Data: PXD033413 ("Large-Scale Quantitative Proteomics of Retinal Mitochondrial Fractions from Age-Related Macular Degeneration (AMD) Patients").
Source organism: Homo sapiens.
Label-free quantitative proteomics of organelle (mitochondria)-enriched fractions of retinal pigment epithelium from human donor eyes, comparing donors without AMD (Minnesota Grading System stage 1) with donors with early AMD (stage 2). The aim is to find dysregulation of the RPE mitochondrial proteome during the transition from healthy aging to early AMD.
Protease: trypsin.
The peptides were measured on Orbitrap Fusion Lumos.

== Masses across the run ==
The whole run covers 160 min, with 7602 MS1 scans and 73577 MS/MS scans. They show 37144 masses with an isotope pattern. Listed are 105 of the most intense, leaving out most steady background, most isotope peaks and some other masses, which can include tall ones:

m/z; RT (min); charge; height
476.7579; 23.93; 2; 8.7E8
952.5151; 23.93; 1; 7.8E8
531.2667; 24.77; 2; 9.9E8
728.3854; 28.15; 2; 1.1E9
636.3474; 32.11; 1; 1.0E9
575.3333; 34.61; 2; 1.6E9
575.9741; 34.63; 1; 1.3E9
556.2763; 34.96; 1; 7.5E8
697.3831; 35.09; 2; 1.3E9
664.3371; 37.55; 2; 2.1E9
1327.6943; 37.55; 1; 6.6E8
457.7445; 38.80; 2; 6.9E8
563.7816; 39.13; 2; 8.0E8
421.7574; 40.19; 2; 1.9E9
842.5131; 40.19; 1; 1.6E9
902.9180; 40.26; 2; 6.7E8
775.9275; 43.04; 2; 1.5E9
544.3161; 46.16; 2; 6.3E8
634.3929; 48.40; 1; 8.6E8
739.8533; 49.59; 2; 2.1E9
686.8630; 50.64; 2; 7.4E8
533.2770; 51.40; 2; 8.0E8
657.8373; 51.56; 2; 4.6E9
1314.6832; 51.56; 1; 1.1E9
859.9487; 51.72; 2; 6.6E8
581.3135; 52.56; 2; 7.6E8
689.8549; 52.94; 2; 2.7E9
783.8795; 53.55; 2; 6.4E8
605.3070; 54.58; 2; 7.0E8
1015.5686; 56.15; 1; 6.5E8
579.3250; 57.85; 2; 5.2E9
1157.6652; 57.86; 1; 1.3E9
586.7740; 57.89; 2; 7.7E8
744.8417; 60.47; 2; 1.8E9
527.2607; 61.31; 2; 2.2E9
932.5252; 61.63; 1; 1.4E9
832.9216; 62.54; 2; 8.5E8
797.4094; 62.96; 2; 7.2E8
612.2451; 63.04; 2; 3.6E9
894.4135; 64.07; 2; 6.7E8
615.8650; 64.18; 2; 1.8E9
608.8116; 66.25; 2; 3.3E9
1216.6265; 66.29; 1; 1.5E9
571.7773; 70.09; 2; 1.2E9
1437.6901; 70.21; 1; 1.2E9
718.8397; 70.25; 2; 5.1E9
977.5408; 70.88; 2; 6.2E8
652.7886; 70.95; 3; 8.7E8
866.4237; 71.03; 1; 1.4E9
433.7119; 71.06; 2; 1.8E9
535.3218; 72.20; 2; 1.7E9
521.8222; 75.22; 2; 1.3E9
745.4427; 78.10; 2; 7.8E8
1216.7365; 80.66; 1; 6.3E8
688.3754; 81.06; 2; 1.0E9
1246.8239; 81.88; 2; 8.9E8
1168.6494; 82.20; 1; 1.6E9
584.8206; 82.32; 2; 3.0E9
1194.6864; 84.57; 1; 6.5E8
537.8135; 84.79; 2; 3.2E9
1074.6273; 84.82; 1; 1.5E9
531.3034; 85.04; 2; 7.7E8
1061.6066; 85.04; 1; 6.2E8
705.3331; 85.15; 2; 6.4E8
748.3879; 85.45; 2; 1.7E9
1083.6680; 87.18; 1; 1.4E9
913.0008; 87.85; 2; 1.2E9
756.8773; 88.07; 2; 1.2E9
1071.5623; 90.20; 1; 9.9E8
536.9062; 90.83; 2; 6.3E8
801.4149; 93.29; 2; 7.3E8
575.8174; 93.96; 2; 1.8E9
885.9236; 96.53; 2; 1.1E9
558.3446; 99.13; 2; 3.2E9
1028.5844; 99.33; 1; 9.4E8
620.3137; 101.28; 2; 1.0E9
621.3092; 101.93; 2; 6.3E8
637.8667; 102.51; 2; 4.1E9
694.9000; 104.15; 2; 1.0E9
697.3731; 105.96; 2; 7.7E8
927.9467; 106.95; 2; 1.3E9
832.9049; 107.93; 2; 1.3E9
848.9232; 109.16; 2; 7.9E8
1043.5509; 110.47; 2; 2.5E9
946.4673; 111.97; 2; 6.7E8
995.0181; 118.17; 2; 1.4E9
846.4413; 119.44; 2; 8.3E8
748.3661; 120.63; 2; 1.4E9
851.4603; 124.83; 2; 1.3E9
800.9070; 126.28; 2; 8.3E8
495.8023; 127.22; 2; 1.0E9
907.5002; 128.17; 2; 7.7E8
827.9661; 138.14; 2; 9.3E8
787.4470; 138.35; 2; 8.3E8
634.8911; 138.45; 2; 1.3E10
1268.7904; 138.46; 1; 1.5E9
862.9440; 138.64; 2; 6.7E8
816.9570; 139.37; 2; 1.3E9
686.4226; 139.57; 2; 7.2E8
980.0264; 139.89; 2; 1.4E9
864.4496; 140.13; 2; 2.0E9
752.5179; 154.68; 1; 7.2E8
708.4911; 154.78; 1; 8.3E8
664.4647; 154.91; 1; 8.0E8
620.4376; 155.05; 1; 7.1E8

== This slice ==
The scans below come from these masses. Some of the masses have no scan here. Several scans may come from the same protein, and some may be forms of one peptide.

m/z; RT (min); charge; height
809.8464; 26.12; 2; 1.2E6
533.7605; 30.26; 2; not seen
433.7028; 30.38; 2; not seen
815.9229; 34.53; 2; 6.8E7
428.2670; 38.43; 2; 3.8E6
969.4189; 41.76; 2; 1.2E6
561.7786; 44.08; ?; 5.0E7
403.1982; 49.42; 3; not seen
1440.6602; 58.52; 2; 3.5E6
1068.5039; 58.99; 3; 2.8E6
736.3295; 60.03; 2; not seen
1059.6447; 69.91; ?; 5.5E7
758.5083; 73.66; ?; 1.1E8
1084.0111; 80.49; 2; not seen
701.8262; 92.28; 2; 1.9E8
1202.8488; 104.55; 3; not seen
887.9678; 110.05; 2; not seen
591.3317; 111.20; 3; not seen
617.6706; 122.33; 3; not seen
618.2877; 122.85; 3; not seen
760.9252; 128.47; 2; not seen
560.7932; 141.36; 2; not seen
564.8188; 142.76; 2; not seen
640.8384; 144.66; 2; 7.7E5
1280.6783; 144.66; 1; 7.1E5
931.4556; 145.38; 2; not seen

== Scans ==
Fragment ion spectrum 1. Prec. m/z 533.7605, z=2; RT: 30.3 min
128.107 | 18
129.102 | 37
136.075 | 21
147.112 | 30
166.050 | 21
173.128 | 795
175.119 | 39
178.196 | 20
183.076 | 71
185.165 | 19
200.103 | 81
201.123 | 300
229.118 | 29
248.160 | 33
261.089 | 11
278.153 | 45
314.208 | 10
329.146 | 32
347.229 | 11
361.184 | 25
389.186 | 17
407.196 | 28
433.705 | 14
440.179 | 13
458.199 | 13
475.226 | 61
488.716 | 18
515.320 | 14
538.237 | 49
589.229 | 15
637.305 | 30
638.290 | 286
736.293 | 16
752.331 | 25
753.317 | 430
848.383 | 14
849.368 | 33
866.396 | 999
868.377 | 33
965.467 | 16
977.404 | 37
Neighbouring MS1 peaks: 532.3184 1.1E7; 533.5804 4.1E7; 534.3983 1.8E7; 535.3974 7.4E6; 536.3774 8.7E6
Peptide call: TVIDYNGER (high)
Protein: Protein disulfide-isomerase (P4HB, P07237)
Assigned peaks: y7 (866.396), a2 (173.128), y6 (753.317), b2 (201.123), y5 (638.290), y4 (475.226), y1 (175.119), y7-NH3 (849.368), internal ID (229.118), y3 (361.184), imm Y (136.075), y8 (965.467), y6-NH3 (736.293), y7-H2O (848.383), y7(2+) (433.705), y4-NH3 (458.199), b3 (314.208)

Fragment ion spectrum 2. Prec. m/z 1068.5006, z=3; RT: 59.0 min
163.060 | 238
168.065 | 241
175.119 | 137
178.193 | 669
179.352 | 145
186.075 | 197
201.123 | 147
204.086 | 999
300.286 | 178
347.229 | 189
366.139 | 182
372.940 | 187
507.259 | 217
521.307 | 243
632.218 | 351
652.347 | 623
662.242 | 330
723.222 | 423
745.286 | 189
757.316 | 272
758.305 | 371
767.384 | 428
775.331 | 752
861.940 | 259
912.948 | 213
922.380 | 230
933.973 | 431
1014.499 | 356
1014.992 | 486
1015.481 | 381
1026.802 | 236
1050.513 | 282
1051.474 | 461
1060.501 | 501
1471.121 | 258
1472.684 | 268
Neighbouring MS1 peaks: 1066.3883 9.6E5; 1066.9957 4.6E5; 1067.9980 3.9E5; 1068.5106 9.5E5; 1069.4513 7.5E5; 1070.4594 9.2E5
Peptide call: unassigned

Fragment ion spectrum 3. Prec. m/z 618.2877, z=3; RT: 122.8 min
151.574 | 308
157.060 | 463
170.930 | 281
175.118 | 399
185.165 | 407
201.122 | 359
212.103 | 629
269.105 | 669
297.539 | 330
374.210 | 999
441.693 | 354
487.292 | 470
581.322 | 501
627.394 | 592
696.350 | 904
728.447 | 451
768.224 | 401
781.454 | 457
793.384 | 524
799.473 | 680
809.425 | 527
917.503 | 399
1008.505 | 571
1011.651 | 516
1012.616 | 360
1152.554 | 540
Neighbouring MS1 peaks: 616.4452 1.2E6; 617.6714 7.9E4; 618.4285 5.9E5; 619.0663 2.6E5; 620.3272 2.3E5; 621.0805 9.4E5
Peptide call: MHM[Oxidation]WVEDVLDKFMR (fairly high)
Protein: Prenylcysteine oxidase 1 (PCYOX1, Q9UHG3)
Assigned peaks: y5 (696.350), b2 (269.105), y9 (1152.554), y6 (809.425), y4 (581.322), y1 (175.118)

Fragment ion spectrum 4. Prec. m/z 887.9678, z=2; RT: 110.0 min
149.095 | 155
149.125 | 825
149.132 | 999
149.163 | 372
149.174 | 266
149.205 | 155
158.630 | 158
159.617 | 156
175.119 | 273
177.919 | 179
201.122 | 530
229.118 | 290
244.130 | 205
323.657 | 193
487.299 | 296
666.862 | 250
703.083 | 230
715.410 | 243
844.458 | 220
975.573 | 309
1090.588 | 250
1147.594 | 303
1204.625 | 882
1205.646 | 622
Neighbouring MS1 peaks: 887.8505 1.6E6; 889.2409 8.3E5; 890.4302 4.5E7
Peptide call: DLVDKGGDIFLDQLAR (high)
Protein: E3 ubiquitin-protein ligase HECTD1 (HECTD1, Q9ULT8)
Assigned peaks: y11 (1204.625), a2 (201.122), y8 (975.573), y4 (487.299), b2 (229.118), y1 (175.119), y12(2+) (666.862), y9 (1090.588), y6 (715.410), y7-H2O (844.458), internal DK (244.130)

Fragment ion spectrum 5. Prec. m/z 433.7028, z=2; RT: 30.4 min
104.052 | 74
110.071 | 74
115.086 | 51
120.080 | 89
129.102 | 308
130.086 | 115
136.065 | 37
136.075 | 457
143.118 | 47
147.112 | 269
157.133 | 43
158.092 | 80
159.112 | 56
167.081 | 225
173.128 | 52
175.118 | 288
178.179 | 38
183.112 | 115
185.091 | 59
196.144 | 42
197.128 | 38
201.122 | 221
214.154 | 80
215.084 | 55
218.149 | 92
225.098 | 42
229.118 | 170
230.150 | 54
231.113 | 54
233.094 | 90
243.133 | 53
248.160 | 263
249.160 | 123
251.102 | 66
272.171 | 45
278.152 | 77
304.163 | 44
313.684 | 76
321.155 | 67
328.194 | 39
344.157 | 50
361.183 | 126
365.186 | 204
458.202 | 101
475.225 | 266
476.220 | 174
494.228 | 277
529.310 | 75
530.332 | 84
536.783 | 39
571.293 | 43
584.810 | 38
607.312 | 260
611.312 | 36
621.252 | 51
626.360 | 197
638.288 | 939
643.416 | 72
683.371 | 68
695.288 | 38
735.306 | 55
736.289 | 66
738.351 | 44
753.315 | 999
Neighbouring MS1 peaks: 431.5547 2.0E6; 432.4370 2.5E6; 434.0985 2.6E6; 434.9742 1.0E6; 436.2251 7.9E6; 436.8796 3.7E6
Against scan 1, the neutral mass is about 200.12 Da lighter. The peaks in common include scan 1's y1, y3, y4, y5 and y6.
Peptide call: IDYNGER (high)
Protein: Protein disulfide-isomerase (P4HB, P07237)
Assigned peaks: y6 (753.315), y5 (638.288), imm Y (136.075), y1 (175.118), y4 (475.225), a2 (201.122), b2 (229.118), y3 (361.183), y4-NH3 (458.202), y1-NH3 (158.092), y6-NH3 (736.289), y6-H2O (735.306), y3-NH3 (344.157), y2 (304.163)

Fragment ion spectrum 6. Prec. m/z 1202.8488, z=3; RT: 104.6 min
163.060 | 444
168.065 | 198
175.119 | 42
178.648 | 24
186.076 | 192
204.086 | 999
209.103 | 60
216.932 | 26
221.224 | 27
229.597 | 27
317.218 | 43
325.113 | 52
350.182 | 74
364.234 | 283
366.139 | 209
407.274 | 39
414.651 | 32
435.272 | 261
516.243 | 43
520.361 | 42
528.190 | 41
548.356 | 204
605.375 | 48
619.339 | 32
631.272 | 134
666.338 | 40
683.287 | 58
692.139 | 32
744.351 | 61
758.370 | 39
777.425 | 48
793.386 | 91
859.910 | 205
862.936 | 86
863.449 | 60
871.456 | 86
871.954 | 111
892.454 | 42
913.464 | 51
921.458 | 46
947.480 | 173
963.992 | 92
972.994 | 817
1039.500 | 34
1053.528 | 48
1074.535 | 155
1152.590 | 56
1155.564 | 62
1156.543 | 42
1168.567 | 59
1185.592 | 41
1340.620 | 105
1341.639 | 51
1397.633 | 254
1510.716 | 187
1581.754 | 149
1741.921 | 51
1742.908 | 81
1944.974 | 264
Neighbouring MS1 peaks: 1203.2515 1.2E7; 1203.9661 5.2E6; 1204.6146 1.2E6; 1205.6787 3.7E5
Peptide call: LLHALGGDDFLGMLN[Glycan:HexNAc2Hex9]R (fairly high)
Protein: Prenylcysteine oxidase 1 (PCYOX1, Q9UHG3)
Assigned peaks: ox HexNAc (204.086), Y1(2+) (972.994), b3 (364.234), Y1 (1944.974), b4 (435.272), ox HexHexNAc (366.139), b5 (548.356), ox HexNAc-2H2O (168.065), ox HexNAc-H2O (186.076), y8-H2O (947.480), Y2(2+) (1074.535), Y0(2+) 13C (871.954), Y0(2+) (871.456), Y3(2+) (1155.564), internal HA (209.103), b11 (1152.590), Y0 (1741.921), b6 (605.375), b8 (777.425), a5 (520.361), b9 (892.454), y1 (175.119), ox Hex2HexNAc (528.190), y14(2+) (758.370), a4 (407.274)

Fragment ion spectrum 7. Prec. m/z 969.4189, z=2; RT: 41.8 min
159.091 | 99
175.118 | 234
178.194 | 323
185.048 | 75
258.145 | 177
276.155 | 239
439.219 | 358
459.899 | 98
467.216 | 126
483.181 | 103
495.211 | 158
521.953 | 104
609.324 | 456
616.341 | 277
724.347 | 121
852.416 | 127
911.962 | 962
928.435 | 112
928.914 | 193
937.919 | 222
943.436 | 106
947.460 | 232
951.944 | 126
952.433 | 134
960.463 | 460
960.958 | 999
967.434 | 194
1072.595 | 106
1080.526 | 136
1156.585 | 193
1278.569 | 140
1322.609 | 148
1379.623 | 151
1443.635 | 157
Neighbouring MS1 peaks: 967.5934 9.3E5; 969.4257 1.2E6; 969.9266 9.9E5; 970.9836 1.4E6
Peptide call: WNGHTDM[Oxidation]IDQDGLYEK (high)
Protein: Prenylcysteine oxidase 1 (PCYOX1, Q9UHG3)
Assigned peaks: y5 (609.324), y3 (439.219), y2 (276.155), y8 (967.434), y2-H2O (258.145), b4 (495.211), y12 (1443.635), y9 (1080.526), y7 (852.416), a4 (467.216), y6 (724.347), imm W (159.091)

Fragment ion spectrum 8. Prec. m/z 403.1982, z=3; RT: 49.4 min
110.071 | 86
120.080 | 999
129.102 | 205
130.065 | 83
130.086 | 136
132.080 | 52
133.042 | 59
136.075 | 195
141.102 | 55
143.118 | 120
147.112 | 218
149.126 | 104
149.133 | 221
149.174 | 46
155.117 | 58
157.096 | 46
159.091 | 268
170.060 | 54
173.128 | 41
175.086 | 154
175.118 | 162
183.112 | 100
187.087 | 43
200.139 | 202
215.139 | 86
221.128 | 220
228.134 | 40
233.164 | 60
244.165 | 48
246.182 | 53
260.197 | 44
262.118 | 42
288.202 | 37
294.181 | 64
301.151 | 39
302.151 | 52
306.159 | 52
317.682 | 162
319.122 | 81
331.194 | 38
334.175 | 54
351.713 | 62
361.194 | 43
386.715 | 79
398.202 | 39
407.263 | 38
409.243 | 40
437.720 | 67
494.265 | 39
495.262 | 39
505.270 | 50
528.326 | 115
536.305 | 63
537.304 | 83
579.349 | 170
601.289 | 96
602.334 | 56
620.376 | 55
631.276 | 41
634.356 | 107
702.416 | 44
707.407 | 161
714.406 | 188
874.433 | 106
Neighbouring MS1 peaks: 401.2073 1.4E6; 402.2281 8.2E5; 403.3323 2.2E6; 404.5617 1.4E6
Peptide call: FWC[Carbamidomethyl]WQRPK (high)
Protein: Gasdermin-E (GSDME, O60443)
Assigned peaks: imm F (120.080), imm W (159.091), y1 (147.112), y1-H2O (129.102), y5 (714.406), y1-NH3 (130.086), y4 (528.326), y6 (874.433), y6(2+) (437.720), imm C(cam) (133.042), a2 (306.159), y2 (244.165), internal C[Carbamidomethyl]WQR (631.276)

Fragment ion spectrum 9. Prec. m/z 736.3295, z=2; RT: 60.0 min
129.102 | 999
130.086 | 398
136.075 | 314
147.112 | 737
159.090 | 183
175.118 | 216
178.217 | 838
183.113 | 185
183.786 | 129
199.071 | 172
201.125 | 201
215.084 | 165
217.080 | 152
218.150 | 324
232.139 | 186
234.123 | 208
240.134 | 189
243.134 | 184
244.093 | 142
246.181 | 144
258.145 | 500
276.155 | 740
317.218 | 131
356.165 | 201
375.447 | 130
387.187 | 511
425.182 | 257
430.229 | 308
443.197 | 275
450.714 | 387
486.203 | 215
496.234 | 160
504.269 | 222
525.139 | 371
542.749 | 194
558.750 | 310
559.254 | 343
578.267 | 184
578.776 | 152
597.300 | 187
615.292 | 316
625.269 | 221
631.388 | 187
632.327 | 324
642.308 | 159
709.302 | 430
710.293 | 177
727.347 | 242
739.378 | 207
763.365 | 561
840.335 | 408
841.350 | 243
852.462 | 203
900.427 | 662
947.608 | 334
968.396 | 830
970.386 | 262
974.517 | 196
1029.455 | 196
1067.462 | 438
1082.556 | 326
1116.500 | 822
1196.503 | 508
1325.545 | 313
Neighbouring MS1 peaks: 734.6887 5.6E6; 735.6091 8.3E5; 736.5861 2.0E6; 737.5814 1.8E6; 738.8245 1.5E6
Peptide call: C[Pyro-carbamidomethyl]VISEHMQVEEK (medium)
Protein: Gasdermin-E (GSDME, O60443), if the peptide is right
Assigned peaks: y1-H2O (129.102), b8 (968.396), y9 (1116.500), y2 (276.155), y1 (147.112), y7 (900.427), y6 (763.365), y3-H2O (387.187), b10 (1196.503), y2-H2O (258.145), b9 (1067.462), b6 (709.302), b7 (840.335), y1-NH3 (130.086), y7(2+) (450.714), y9(2+) 13C (559.254), y5 (632.327), y10(2+) (615.292), b11 (1325.545), y9(2+) (558.750), b4 (443.197), b4-H2O (425.182), y4 (504.269), internal IS (201.125), b3 (356.165), y8 (1029.455), internal IS-H2O (183.113), internal SE-H2O (199.071), a2 (215.084), internal HMQV (496.234), internal SE (217.080)

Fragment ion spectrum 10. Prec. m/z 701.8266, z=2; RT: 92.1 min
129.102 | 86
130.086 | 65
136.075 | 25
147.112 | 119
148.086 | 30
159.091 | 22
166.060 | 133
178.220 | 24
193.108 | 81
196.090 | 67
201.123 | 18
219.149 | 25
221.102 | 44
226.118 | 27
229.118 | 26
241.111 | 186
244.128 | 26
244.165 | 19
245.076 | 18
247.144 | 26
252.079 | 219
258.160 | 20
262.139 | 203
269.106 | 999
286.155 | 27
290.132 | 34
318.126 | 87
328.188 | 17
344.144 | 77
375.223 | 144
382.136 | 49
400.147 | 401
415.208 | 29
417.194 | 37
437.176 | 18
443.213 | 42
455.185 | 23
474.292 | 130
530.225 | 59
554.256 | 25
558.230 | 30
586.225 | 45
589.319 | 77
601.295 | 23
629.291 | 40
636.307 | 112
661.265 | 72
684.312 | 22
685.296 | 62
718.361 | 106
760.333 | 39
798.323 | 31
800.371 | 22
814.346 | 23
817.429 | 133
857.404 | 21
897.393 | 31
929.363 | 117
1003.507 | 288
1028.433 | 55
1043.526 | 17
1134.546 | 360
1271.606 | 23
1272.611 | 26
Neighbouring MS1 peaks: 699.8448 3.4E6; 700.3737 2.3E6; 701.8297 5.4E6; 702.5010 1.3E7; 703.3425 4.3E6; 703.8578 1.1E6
Peptide call: MHMWVEDVLDK (high)
Protein: Prenylcysteine oxidase 1 (PCYOX1, Q9UHG3)
Assigned peaks: b2 (269.106), b3 (400.147), y9 (1134.546), y8 (1003.507), y2 (262.139), a2 (241.111), y3 (375.223), y7 (817.429), y4 (474.292), y1 (147.112), b7 (929.363), y10(2+) (636.307), y6 (718.361), internal MW (318.126), y1-H2O (129.102), internal VED (344.144), y5 (589.319), y1-NH3 (130.086), b5 (685.296), internal WVED (530.225), b8 (1028.433), b3-H2O (382.136), b4 (586.225), internal VEDV (443.213), internal MWV (417.194), internal MW-CO (290.132), a4 (558.230), y5-H2O(2+) (286.155), y2-H2O (244.128), y10 13C (1272.611), internal VE (229.118), internal HMWV (554.256), internal HMW (455.185), y10 (1271.606), imm W (159.091), internal ED (245.076), internal VE-CO (201.123), internal DVL (328.188)

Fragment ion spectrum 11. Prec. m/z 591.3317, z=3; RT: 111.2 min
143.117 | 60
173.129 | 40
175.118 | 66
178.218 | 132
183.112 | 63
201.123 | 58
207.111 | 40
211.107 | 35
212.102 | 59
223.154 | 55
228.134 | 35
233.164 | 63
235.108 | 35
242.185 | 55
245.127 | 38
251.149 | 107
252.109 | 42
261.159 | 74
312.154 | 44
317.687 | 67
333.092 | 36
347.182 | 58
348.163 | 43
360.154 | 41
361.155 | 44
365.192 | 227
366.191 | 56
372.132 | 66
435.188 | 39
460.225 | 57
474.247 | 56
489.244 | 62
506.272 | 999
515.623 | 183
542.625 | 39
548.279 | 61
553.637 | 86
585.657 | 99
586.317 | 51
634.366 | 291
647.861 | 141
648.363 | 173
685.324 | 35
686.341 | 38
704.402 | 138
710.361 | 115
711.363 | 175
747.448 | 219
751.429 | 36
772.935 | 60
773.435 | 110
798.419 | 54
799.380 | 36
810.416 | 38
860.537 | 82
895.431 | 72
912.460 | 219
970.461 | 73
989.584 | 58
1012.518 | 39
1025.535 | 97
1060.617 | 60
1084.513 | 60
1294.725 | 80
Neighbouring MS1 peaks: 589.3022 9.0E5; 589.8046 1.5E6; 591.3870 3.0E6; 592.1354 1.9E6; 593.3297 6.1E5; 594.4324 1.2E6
Peptide call: LNHLSFAELLKPFSR (high)
Protein: Trafficking protein particle complex subunit 8 (TRAPPC8, Q9Y2L5)
Assigned peaks: y4 (506.272), y5 (634.366), b3 (365.192), y6 (747.448), b8 (912.460), y13(3+) (515.623), y11(2+) 13C (648.363), y11(2+) (647.861), y12(2+) (704.402), y13(2+) 13C (773.435), internal HL (251.149), prec-NH3(3+) (585.657), b9 (1025.535), y14(3+) (553.637), y7 (860.537), y11 (1294.725), b8-NH3 (895.431), y5(2+) (317.687), y1 (175.118), internal LS-H2O (183.112), y4-NH3 (489.244), b5-NH3 (548.279), y13(2+) (772.935), y9 (1060.617), y8 (989.584), internal LS (201.123), b3-H2O (347.182), internal HL-CO (223.154), internal LK (242.185), b3-NH3 (348.163), internal NH (252.109), internal LS-CO (173.129), internal SF-CO (207.111), internal SFAE (435.188), y2-NH3 (245.127), b2 (228.134), internal SF (235.108), b2-NH3 (211.107)

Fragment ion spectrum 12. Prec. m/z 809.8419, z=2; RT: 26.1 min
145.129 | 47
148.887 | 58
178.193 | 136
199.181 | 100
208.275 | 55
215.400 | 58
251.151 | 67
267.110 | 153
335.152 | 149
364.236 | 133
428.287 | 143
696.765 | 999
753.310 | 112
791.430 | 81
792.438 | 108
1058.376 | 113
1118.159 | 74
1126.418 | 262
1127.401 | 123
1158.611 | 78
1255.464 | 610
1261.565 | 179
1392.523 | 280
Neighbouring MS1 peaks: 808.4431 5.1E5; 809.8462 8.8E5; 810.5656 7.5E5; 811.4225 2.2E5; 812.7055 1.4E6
Peptide call: IIHED[Dehydrated]GYSEEEC[Carbamidomethyl]R (very low); else IIHEDGYS[Dehydrated]EEEC[Carbamidomethyl]R (very low)
Same sequence; the site is what is uncertain.
Protein: Guanine nucleotide-binding protein G(i) subunit alpha-2 (GNAI2, P04899), if the peptide is right
Assigned peaks (best match): y11(2+) (696.765), y10 (1255.464), y11 (1392.523), y9 (1126.418), internal HE (267.110), y2 (335.152), b3 (364.236), y12(2+) (753.310), a2 (199.181), internal IH (251.151)

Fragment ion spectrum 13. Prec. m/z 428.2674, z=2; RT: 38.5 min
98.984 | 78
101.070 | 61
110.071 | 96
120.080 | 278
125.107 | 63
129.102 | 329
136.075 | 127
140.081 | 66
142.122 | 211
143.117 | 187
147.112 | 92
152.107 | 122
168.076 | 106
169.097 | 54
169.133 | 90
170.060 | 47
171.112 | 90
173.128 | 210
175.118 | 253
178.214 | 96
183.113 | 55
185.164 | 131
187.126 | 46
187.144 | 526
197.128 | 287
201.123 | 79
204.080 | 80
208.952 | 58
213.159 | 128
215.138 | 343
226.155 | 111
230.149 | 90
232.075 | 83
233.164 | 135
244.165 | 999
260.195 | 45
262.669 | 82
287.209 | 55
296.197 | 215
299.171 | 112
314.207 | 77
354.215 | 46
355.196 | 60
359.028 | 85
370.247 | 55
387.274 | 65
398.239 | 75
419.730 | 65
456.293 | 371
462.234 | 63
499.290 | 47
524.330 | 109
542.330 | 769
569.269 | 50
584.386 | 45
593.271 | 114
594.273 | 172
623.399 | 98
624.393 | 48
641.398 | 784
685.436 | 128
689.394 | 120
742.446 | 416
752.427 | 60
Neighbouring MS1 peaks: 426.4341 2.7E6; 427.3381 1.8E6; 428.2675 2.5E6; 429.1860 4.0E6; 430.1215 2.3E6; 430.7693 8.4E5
Peptide call: IGTNLPLK (medium)
Assigned peaks: a3 (244.165), y7 (742.446), y1-H2O (129.102), a2 (143.117), y6 (685.436), y1 (147.112), b2 (171.112), b5 (499.290), y5 (584.386), y2 (260.195)

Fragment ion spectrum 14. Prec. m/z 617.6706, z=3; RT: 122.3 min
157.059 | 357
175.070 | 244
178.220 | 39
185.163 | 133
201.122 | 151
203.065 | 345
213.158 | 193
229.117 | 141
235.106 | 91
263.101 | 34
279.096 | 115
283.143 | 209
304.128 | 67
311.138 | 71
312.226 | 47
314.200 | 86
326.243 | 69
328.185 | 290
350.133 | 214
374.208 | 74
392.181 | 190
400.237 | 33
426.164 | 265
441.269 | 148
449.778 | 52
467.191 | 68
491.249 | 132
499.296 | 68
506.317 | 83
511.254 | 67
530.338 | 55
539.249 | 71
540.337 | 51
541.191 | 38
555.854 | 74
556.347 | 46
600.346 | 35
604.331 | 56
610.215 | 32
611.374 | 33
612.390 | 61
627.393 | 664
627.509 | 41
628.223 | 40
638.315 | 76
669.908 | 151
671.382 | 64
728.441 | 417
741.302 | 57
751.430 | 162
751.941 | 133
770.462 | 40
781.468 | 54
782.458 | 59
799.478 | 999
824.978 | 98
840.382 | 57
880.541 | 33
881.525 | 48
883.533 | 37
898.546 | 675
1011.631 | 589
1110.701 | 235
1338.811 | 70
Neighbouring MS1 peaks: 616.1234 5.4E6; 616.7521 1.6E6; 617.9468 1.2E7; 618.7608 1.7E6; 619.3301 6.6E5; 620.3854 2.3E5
Peptide call: SDFYDIVLVATPLNRK (high)
Protein: Prenylcysteine oxidase 1 (PCYOX1, Q9UHG3)
Assigned peaks: y7 (799.478), y8 (898.546), y5 (627.393), y9 (1011.631), y6 (728.441), b2 (203.065), internal DIV (328.185), internal DFY (426.164), a2 (175.070), y10 (1110.701), b3 (350.133), internal FY-CO (283.143), internal IV (213.158), internal YDI (392.181), y13(2+) (751.430), y12(2+) (669.908), internal DI-CO (201.122), y8-NH3(2+) (441.269), internal DI (229.117), internal IV-CO (185.163), internal YDIV (491.249), internal YD (279.096), y14(2+) (824.978), internal DF-CO (235.106), y5(2+) (314.200), y9(2+) (506.317), y10(2+) (555.854), internal FY (311.138), internal FYDI (539.249), y12 (1338.811), internal IVL (326.243), y11(2+) (612.390), y7-NH3 (782.458), b6 (741.302), b7 (840.382), y4 (530.338), y7-H2O (781.468), y8(2+) (449.778), y8-NH3 (881.525), internal VLV (312.226), b5 (628.223), internal DFYD (541.191), internal DF (263.101), y8-H2O (880.541), y7(2+) (400.237), b5-H2O (610.215)

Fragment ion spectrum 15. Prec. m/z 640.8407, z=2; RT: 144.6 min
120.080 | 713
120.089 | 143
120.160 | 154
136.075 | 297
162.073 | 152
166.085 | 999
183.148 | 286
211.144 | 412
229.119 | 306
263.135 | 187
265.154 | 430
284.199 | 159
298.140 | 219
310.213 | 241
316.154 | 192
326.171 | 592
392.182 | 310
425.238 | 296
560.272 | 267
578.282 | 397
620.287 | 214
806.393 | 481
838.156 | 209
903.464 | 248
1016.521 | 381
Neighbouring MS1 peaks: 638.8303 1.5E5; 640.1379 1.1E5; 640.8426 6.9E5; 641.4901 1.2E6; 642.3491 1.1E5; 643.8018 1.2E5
Peptide call: IDSVYLDPLVF (high)
Protein: Gasdermin-E (GSDME, O60443)
Assigned peaks: y1 (166.085), imm F (120.080), internal LDP (326.171), b7 (806.393), y2 (265.154), internal PL (211.144), b5 (578.282), b9 (1016.521), internal YLD (392.182), b2 (229.119), imm Y (136.075), internal DPLV (425.238), internal PL-CO (183.148), b5-H2O (560.272), internal PLV (310.213), b3-H2O (298.140), b3 (316.154)

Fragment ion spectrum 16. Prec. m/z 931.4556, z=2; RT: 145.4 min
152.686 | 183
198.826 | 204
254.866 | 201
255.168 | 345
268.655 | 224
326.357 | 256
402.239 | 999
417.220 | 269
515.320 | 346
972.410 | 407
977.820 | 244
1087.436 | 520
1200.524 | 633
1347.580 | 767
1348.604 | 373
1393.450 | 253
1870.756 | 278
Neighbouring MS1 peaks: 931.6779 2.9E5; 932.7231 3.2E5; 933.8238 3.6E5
Peptide call: [Formyl]-ILFIFIDSDHTDNQR (fairly high)
Protein: Protein disulfide-isomerase (P4HB, P07237)
Assigned peaks: b3 (402.239), y11 (1347.580), y10 (1200.524), y9 (1087.436), y8 (972.410), b4 (515.320), b2 (255.168), y3 (417.220)

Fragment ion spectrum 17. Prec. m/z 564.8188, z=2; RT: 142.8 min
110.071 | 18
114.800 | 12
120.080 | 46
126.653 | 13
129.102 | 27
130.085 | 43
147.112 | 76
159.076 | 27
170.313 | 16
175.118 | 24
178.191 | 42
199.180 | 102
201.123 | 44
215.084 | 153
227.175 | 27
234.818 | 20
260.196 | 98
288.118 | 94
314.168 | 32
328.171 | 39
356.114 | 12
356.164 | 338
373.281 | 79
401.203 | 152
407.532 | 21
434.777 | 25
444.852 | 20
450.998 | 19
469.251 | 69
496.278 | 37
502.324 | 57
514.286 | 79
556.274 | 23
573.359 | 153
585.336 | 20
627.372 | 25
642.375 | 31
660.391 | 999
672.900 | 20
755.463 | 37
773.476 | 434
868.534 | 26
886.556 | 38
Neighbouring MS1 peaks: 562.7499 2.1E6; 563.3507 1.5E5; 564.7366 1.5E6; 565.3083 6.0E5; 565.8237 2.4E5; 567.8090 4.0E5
Peptide call: C[Pyro-carbamidomethyl]VLLSAELLK (medium)
Protein: Trafficking protein particle complex subunit 8 (TRAPPC8, Q9Y2L5), if the peptide is right
Assigned peaks: y6 (660.391), y7 (773.476), b3 (356.164), a2 (215.084), y5 (573.359), internal LSAE (401.203), internal LL-CO (199.180), y2 (260.196), internal SAE (288.118), y3 (373.281), y1 (147.112), b4 (469.251), y4 (502.324), internal LS (201.123), y1-NH3 (130.085), a3 (328.171), y8 (886.556), y7-H2O (755.463), internal AEL (314.168), y6-H2O (642.375), internal SA (159.076), internal LL (227.175), y1-H2O (129.102), y8-H2O (868.534), y8-H2O(2+) (434.777), b5 (556.274)

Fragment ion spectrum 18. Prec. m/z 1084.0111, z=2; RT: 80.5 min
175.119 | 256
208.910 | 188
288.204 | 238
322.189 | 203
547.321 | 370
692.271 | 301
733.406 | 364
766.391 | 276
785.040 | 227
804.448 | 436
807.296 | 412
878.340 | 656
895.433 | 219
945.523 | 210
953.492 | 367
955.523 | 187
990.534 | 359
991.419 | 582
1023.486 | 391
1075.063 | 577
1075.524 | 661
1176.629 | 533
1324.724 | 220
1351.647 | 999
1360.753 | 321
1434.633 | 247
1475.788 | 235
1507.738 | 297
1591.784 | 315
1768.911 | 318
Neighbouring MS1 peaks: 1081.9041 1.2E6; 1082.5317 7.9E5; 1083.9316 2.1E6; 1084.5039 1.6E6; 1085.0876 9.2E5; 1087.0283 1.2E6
Peptide call: [Gln->pyro-Glu]-QEQAHDDAIWSVAWGTNKK (fairly high)
Protein: Superkiller complex protein 8 (SKIC8, Q9GZS3)
Assigned peaks: prec-NH3(2+) (1075.524), b8 (878.340), b9 (991.419), y10 (1176.629), y7 (804.448), b7 (807.296), y5 (547.321), y6 (733.406), y9 (990.534), y12 (1360.753), b6 (692.271), b13 (1434.633), y13 (1475.788)

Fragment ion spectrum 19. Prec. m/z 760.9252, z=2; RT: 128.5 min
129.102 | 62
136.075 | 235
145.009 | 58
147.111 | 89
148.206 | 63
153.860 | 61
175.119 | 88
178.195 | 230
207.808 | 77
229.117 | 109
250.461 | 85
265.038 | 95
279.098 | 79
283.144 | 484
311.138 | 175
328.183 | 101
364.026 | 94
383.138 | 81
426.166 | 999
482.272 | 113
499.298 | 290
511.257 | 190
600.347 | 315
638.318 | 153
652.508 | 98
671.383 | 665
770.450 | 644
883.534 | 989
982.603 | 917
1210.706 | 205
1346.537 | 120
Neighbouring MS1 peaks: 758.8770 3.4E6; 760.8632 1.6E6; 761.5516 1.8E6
Peptide call: FYDIVLVATPLNR (high)
Protein: Prenylcysteine oxidase 1 (PCYOX1, Q9UHG3)
Assigned peaks: b3 (426.166), y8 (883.534), y9 (982.603), y6 (671.383), y7 (770.450), a2 (283.144), y5 (600.347), y4 (499.298), imm Y (136.075), y11 (1210.706), b2 (311.138), b5 (638.318), y4-NH3 (482.272), internal DI (229.117), y1 (175.119), internal YD (279.098)

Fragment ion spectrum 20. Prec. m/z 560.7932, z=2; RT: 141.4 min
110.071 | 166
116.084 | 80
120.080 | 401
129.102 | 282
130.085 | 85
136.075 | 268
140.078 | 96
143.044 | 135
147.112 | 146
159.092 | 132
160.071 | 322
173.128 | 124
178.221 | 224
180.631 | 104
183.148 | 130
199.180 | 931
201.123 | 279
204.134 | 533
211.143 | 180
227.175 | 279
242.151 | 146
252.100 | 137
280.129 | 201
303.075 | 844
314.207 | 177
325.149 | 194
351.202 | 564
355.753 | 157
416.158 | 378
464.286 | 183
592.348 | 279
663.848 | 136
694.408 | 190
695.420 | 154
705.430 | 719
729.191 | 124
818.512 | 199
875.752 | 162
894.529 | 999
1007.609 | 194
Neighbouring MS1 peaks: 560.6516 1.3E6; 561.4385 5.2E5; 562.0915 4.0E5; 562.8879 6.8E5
Peptide call: [Formyl]-NC[Carbamidomethyl]ILQLFGK (fairly high)
Protein: Medium-wave-sensitive opsin 2 (OPN1MW2, P0DN77) (or a close relative)
Assigned peaks: internal IL-CO (199.180), b2 (303.075), y6 (705.430), y3 (351.202), y2 (204.134), imm F (120.080), b3 (416.158), y1-H2O (129.102), y5 (592.348), internal IL (227.175), y7 (818.512), y4 (464.286), internal LQ (242.151), y1 (147.112), b1 (143.044), y1-NH3 (130.085)

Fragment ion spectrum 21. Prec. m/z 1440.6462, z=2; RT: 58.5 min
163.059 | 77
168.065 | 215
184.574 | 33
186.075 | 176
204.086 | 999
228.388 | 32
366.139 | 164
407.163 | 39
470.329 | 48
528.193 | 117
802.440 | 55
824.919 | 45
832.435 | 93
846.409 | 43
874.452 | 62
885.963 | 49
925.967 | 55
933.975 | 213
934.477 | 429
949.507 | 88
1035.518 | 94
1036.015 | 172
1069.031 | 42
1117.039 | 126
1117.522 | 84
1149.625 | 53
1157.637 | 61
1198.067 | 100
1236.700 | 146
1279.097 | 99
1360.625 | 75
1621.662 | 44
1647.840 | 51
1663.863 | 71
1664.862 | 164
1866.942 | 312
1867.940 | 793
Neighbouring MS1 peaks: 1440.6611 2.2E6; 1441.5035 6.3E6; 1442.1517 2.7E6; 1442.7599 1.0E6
Peptide call: GELN[Glycan:HexNAc2Hex5]TSIFSSRPIDK (fairly high)
Protein: Prenylcysteine oxidase 1 (PCYOX1, Q9UHG3)
Assigned peaks: ox HexNAc (204.086), Y1(2+) 13C (934.477), Y1 (1866.942), ox HexNAc-2H2O (168.065), Y1(2+) (933.975), ox HexNAc-H2O (186.075), Y2(2+) 13C (1036.015), ox HexHexNAc (366.139), ox Hex2HexNAc (528.193), Y2(2+) (1035.518), Y0(2+) (832.435), y8 (949.507), Y0 (1663.863), y7 (802.440), y10 (1149.625)

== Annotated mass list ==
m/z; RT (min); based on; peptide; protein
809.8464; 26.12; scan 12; IIHED[Dehydrated]GYSEEEC[Carbamidomethyl]R (only a guess); GNAI2, if the peptide is right
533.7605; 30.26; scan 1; TVIDYNGER; P4HB
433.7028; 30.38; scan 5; IDYNGER; P4HB
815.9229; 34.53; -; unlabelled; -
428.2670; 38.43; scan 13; IGTNLPLK (uncertain); -
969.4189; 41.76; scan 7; WNGHTDM[Oxidation]IDQDGLYEK; PCYOX1
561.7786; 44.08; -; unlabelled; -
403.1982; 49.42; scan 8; FWC[Carbamidomethyl]WQRPK; GSDME
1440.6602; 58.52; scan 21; GELN[Glycan:HexNAc2Hex5]TSIFSSRPIDK; PCYOX1
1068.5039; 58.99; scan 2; unlabelled; -
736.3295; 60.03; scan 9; C[Pyro-carbamidomethyl]VISEHMQVEEK (uncertain); GSDME, if the peptide is right
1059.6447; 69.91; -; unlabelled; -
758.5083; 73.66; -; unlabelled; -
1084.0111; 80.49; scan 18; [Gln->pyro-Glu]-QEQAHDDAIWSVAWGTNKK; SKIC8
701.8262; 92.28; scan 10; MHMWVEDVLDK; PCYOX1
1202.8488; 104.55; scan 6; LLHALGGDDFLGMLN[Glycan:HexNAc2Hex9]R; PCYOX1
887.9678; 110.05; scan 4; DLVDKGGDIFLDQLAR; HECTD1
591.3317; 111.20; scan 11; LNHLSFAELLKPFSR; TRAPPC8
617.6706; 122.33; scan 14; SDFYDIVLVATPLNRK; PCYOX1
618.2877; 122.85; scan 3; MHM[Oxidation]WVEDVLDKFMR; PCYOX1
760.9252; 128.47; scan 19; FYDIVLVATPLNR; PCYOX1
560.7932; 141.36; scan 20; [Formyl]-NC[Carbamidomethyl]ILQLFGK; OPN1MW2 (or a close relative)
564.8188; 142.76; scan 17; C[Pyro-carbamidomethyl]VLLSAELLK (uncertain); TRAPPC8, if the peptide is right
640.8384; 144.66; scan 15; IDSVYLDPLVF; GSDME
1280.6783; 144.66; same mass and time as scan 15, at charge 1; IDSVYLDPLVF; GSDME
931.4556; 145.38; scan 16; [Formyl]-ILFIFIDSDHTDNQR; P4HB

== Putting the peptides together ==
- Scans 1, 5 and 16: 3 peptides of Protein disulfide-isomerase (P4HB, P07237). These scans cover residues 286-300 and 453-461 of its 508 residues.
- Scans 3, 6, 7, 10, 14, 19 and 21: 7 peptides of Prenylcysteine oxidase 1 (PCYOX1, Q9UHG3). These scans cover residues 152-165, 182-197, 305-320, 350-364 and 485-500 of its 505 residues.
- Scans 8 and 15: 2 peptides of Gasdermin-E (GSDME, O60443). These scans cover residues 43-50 and 250-260 of its 496 residues. Scan 9 may belong here too.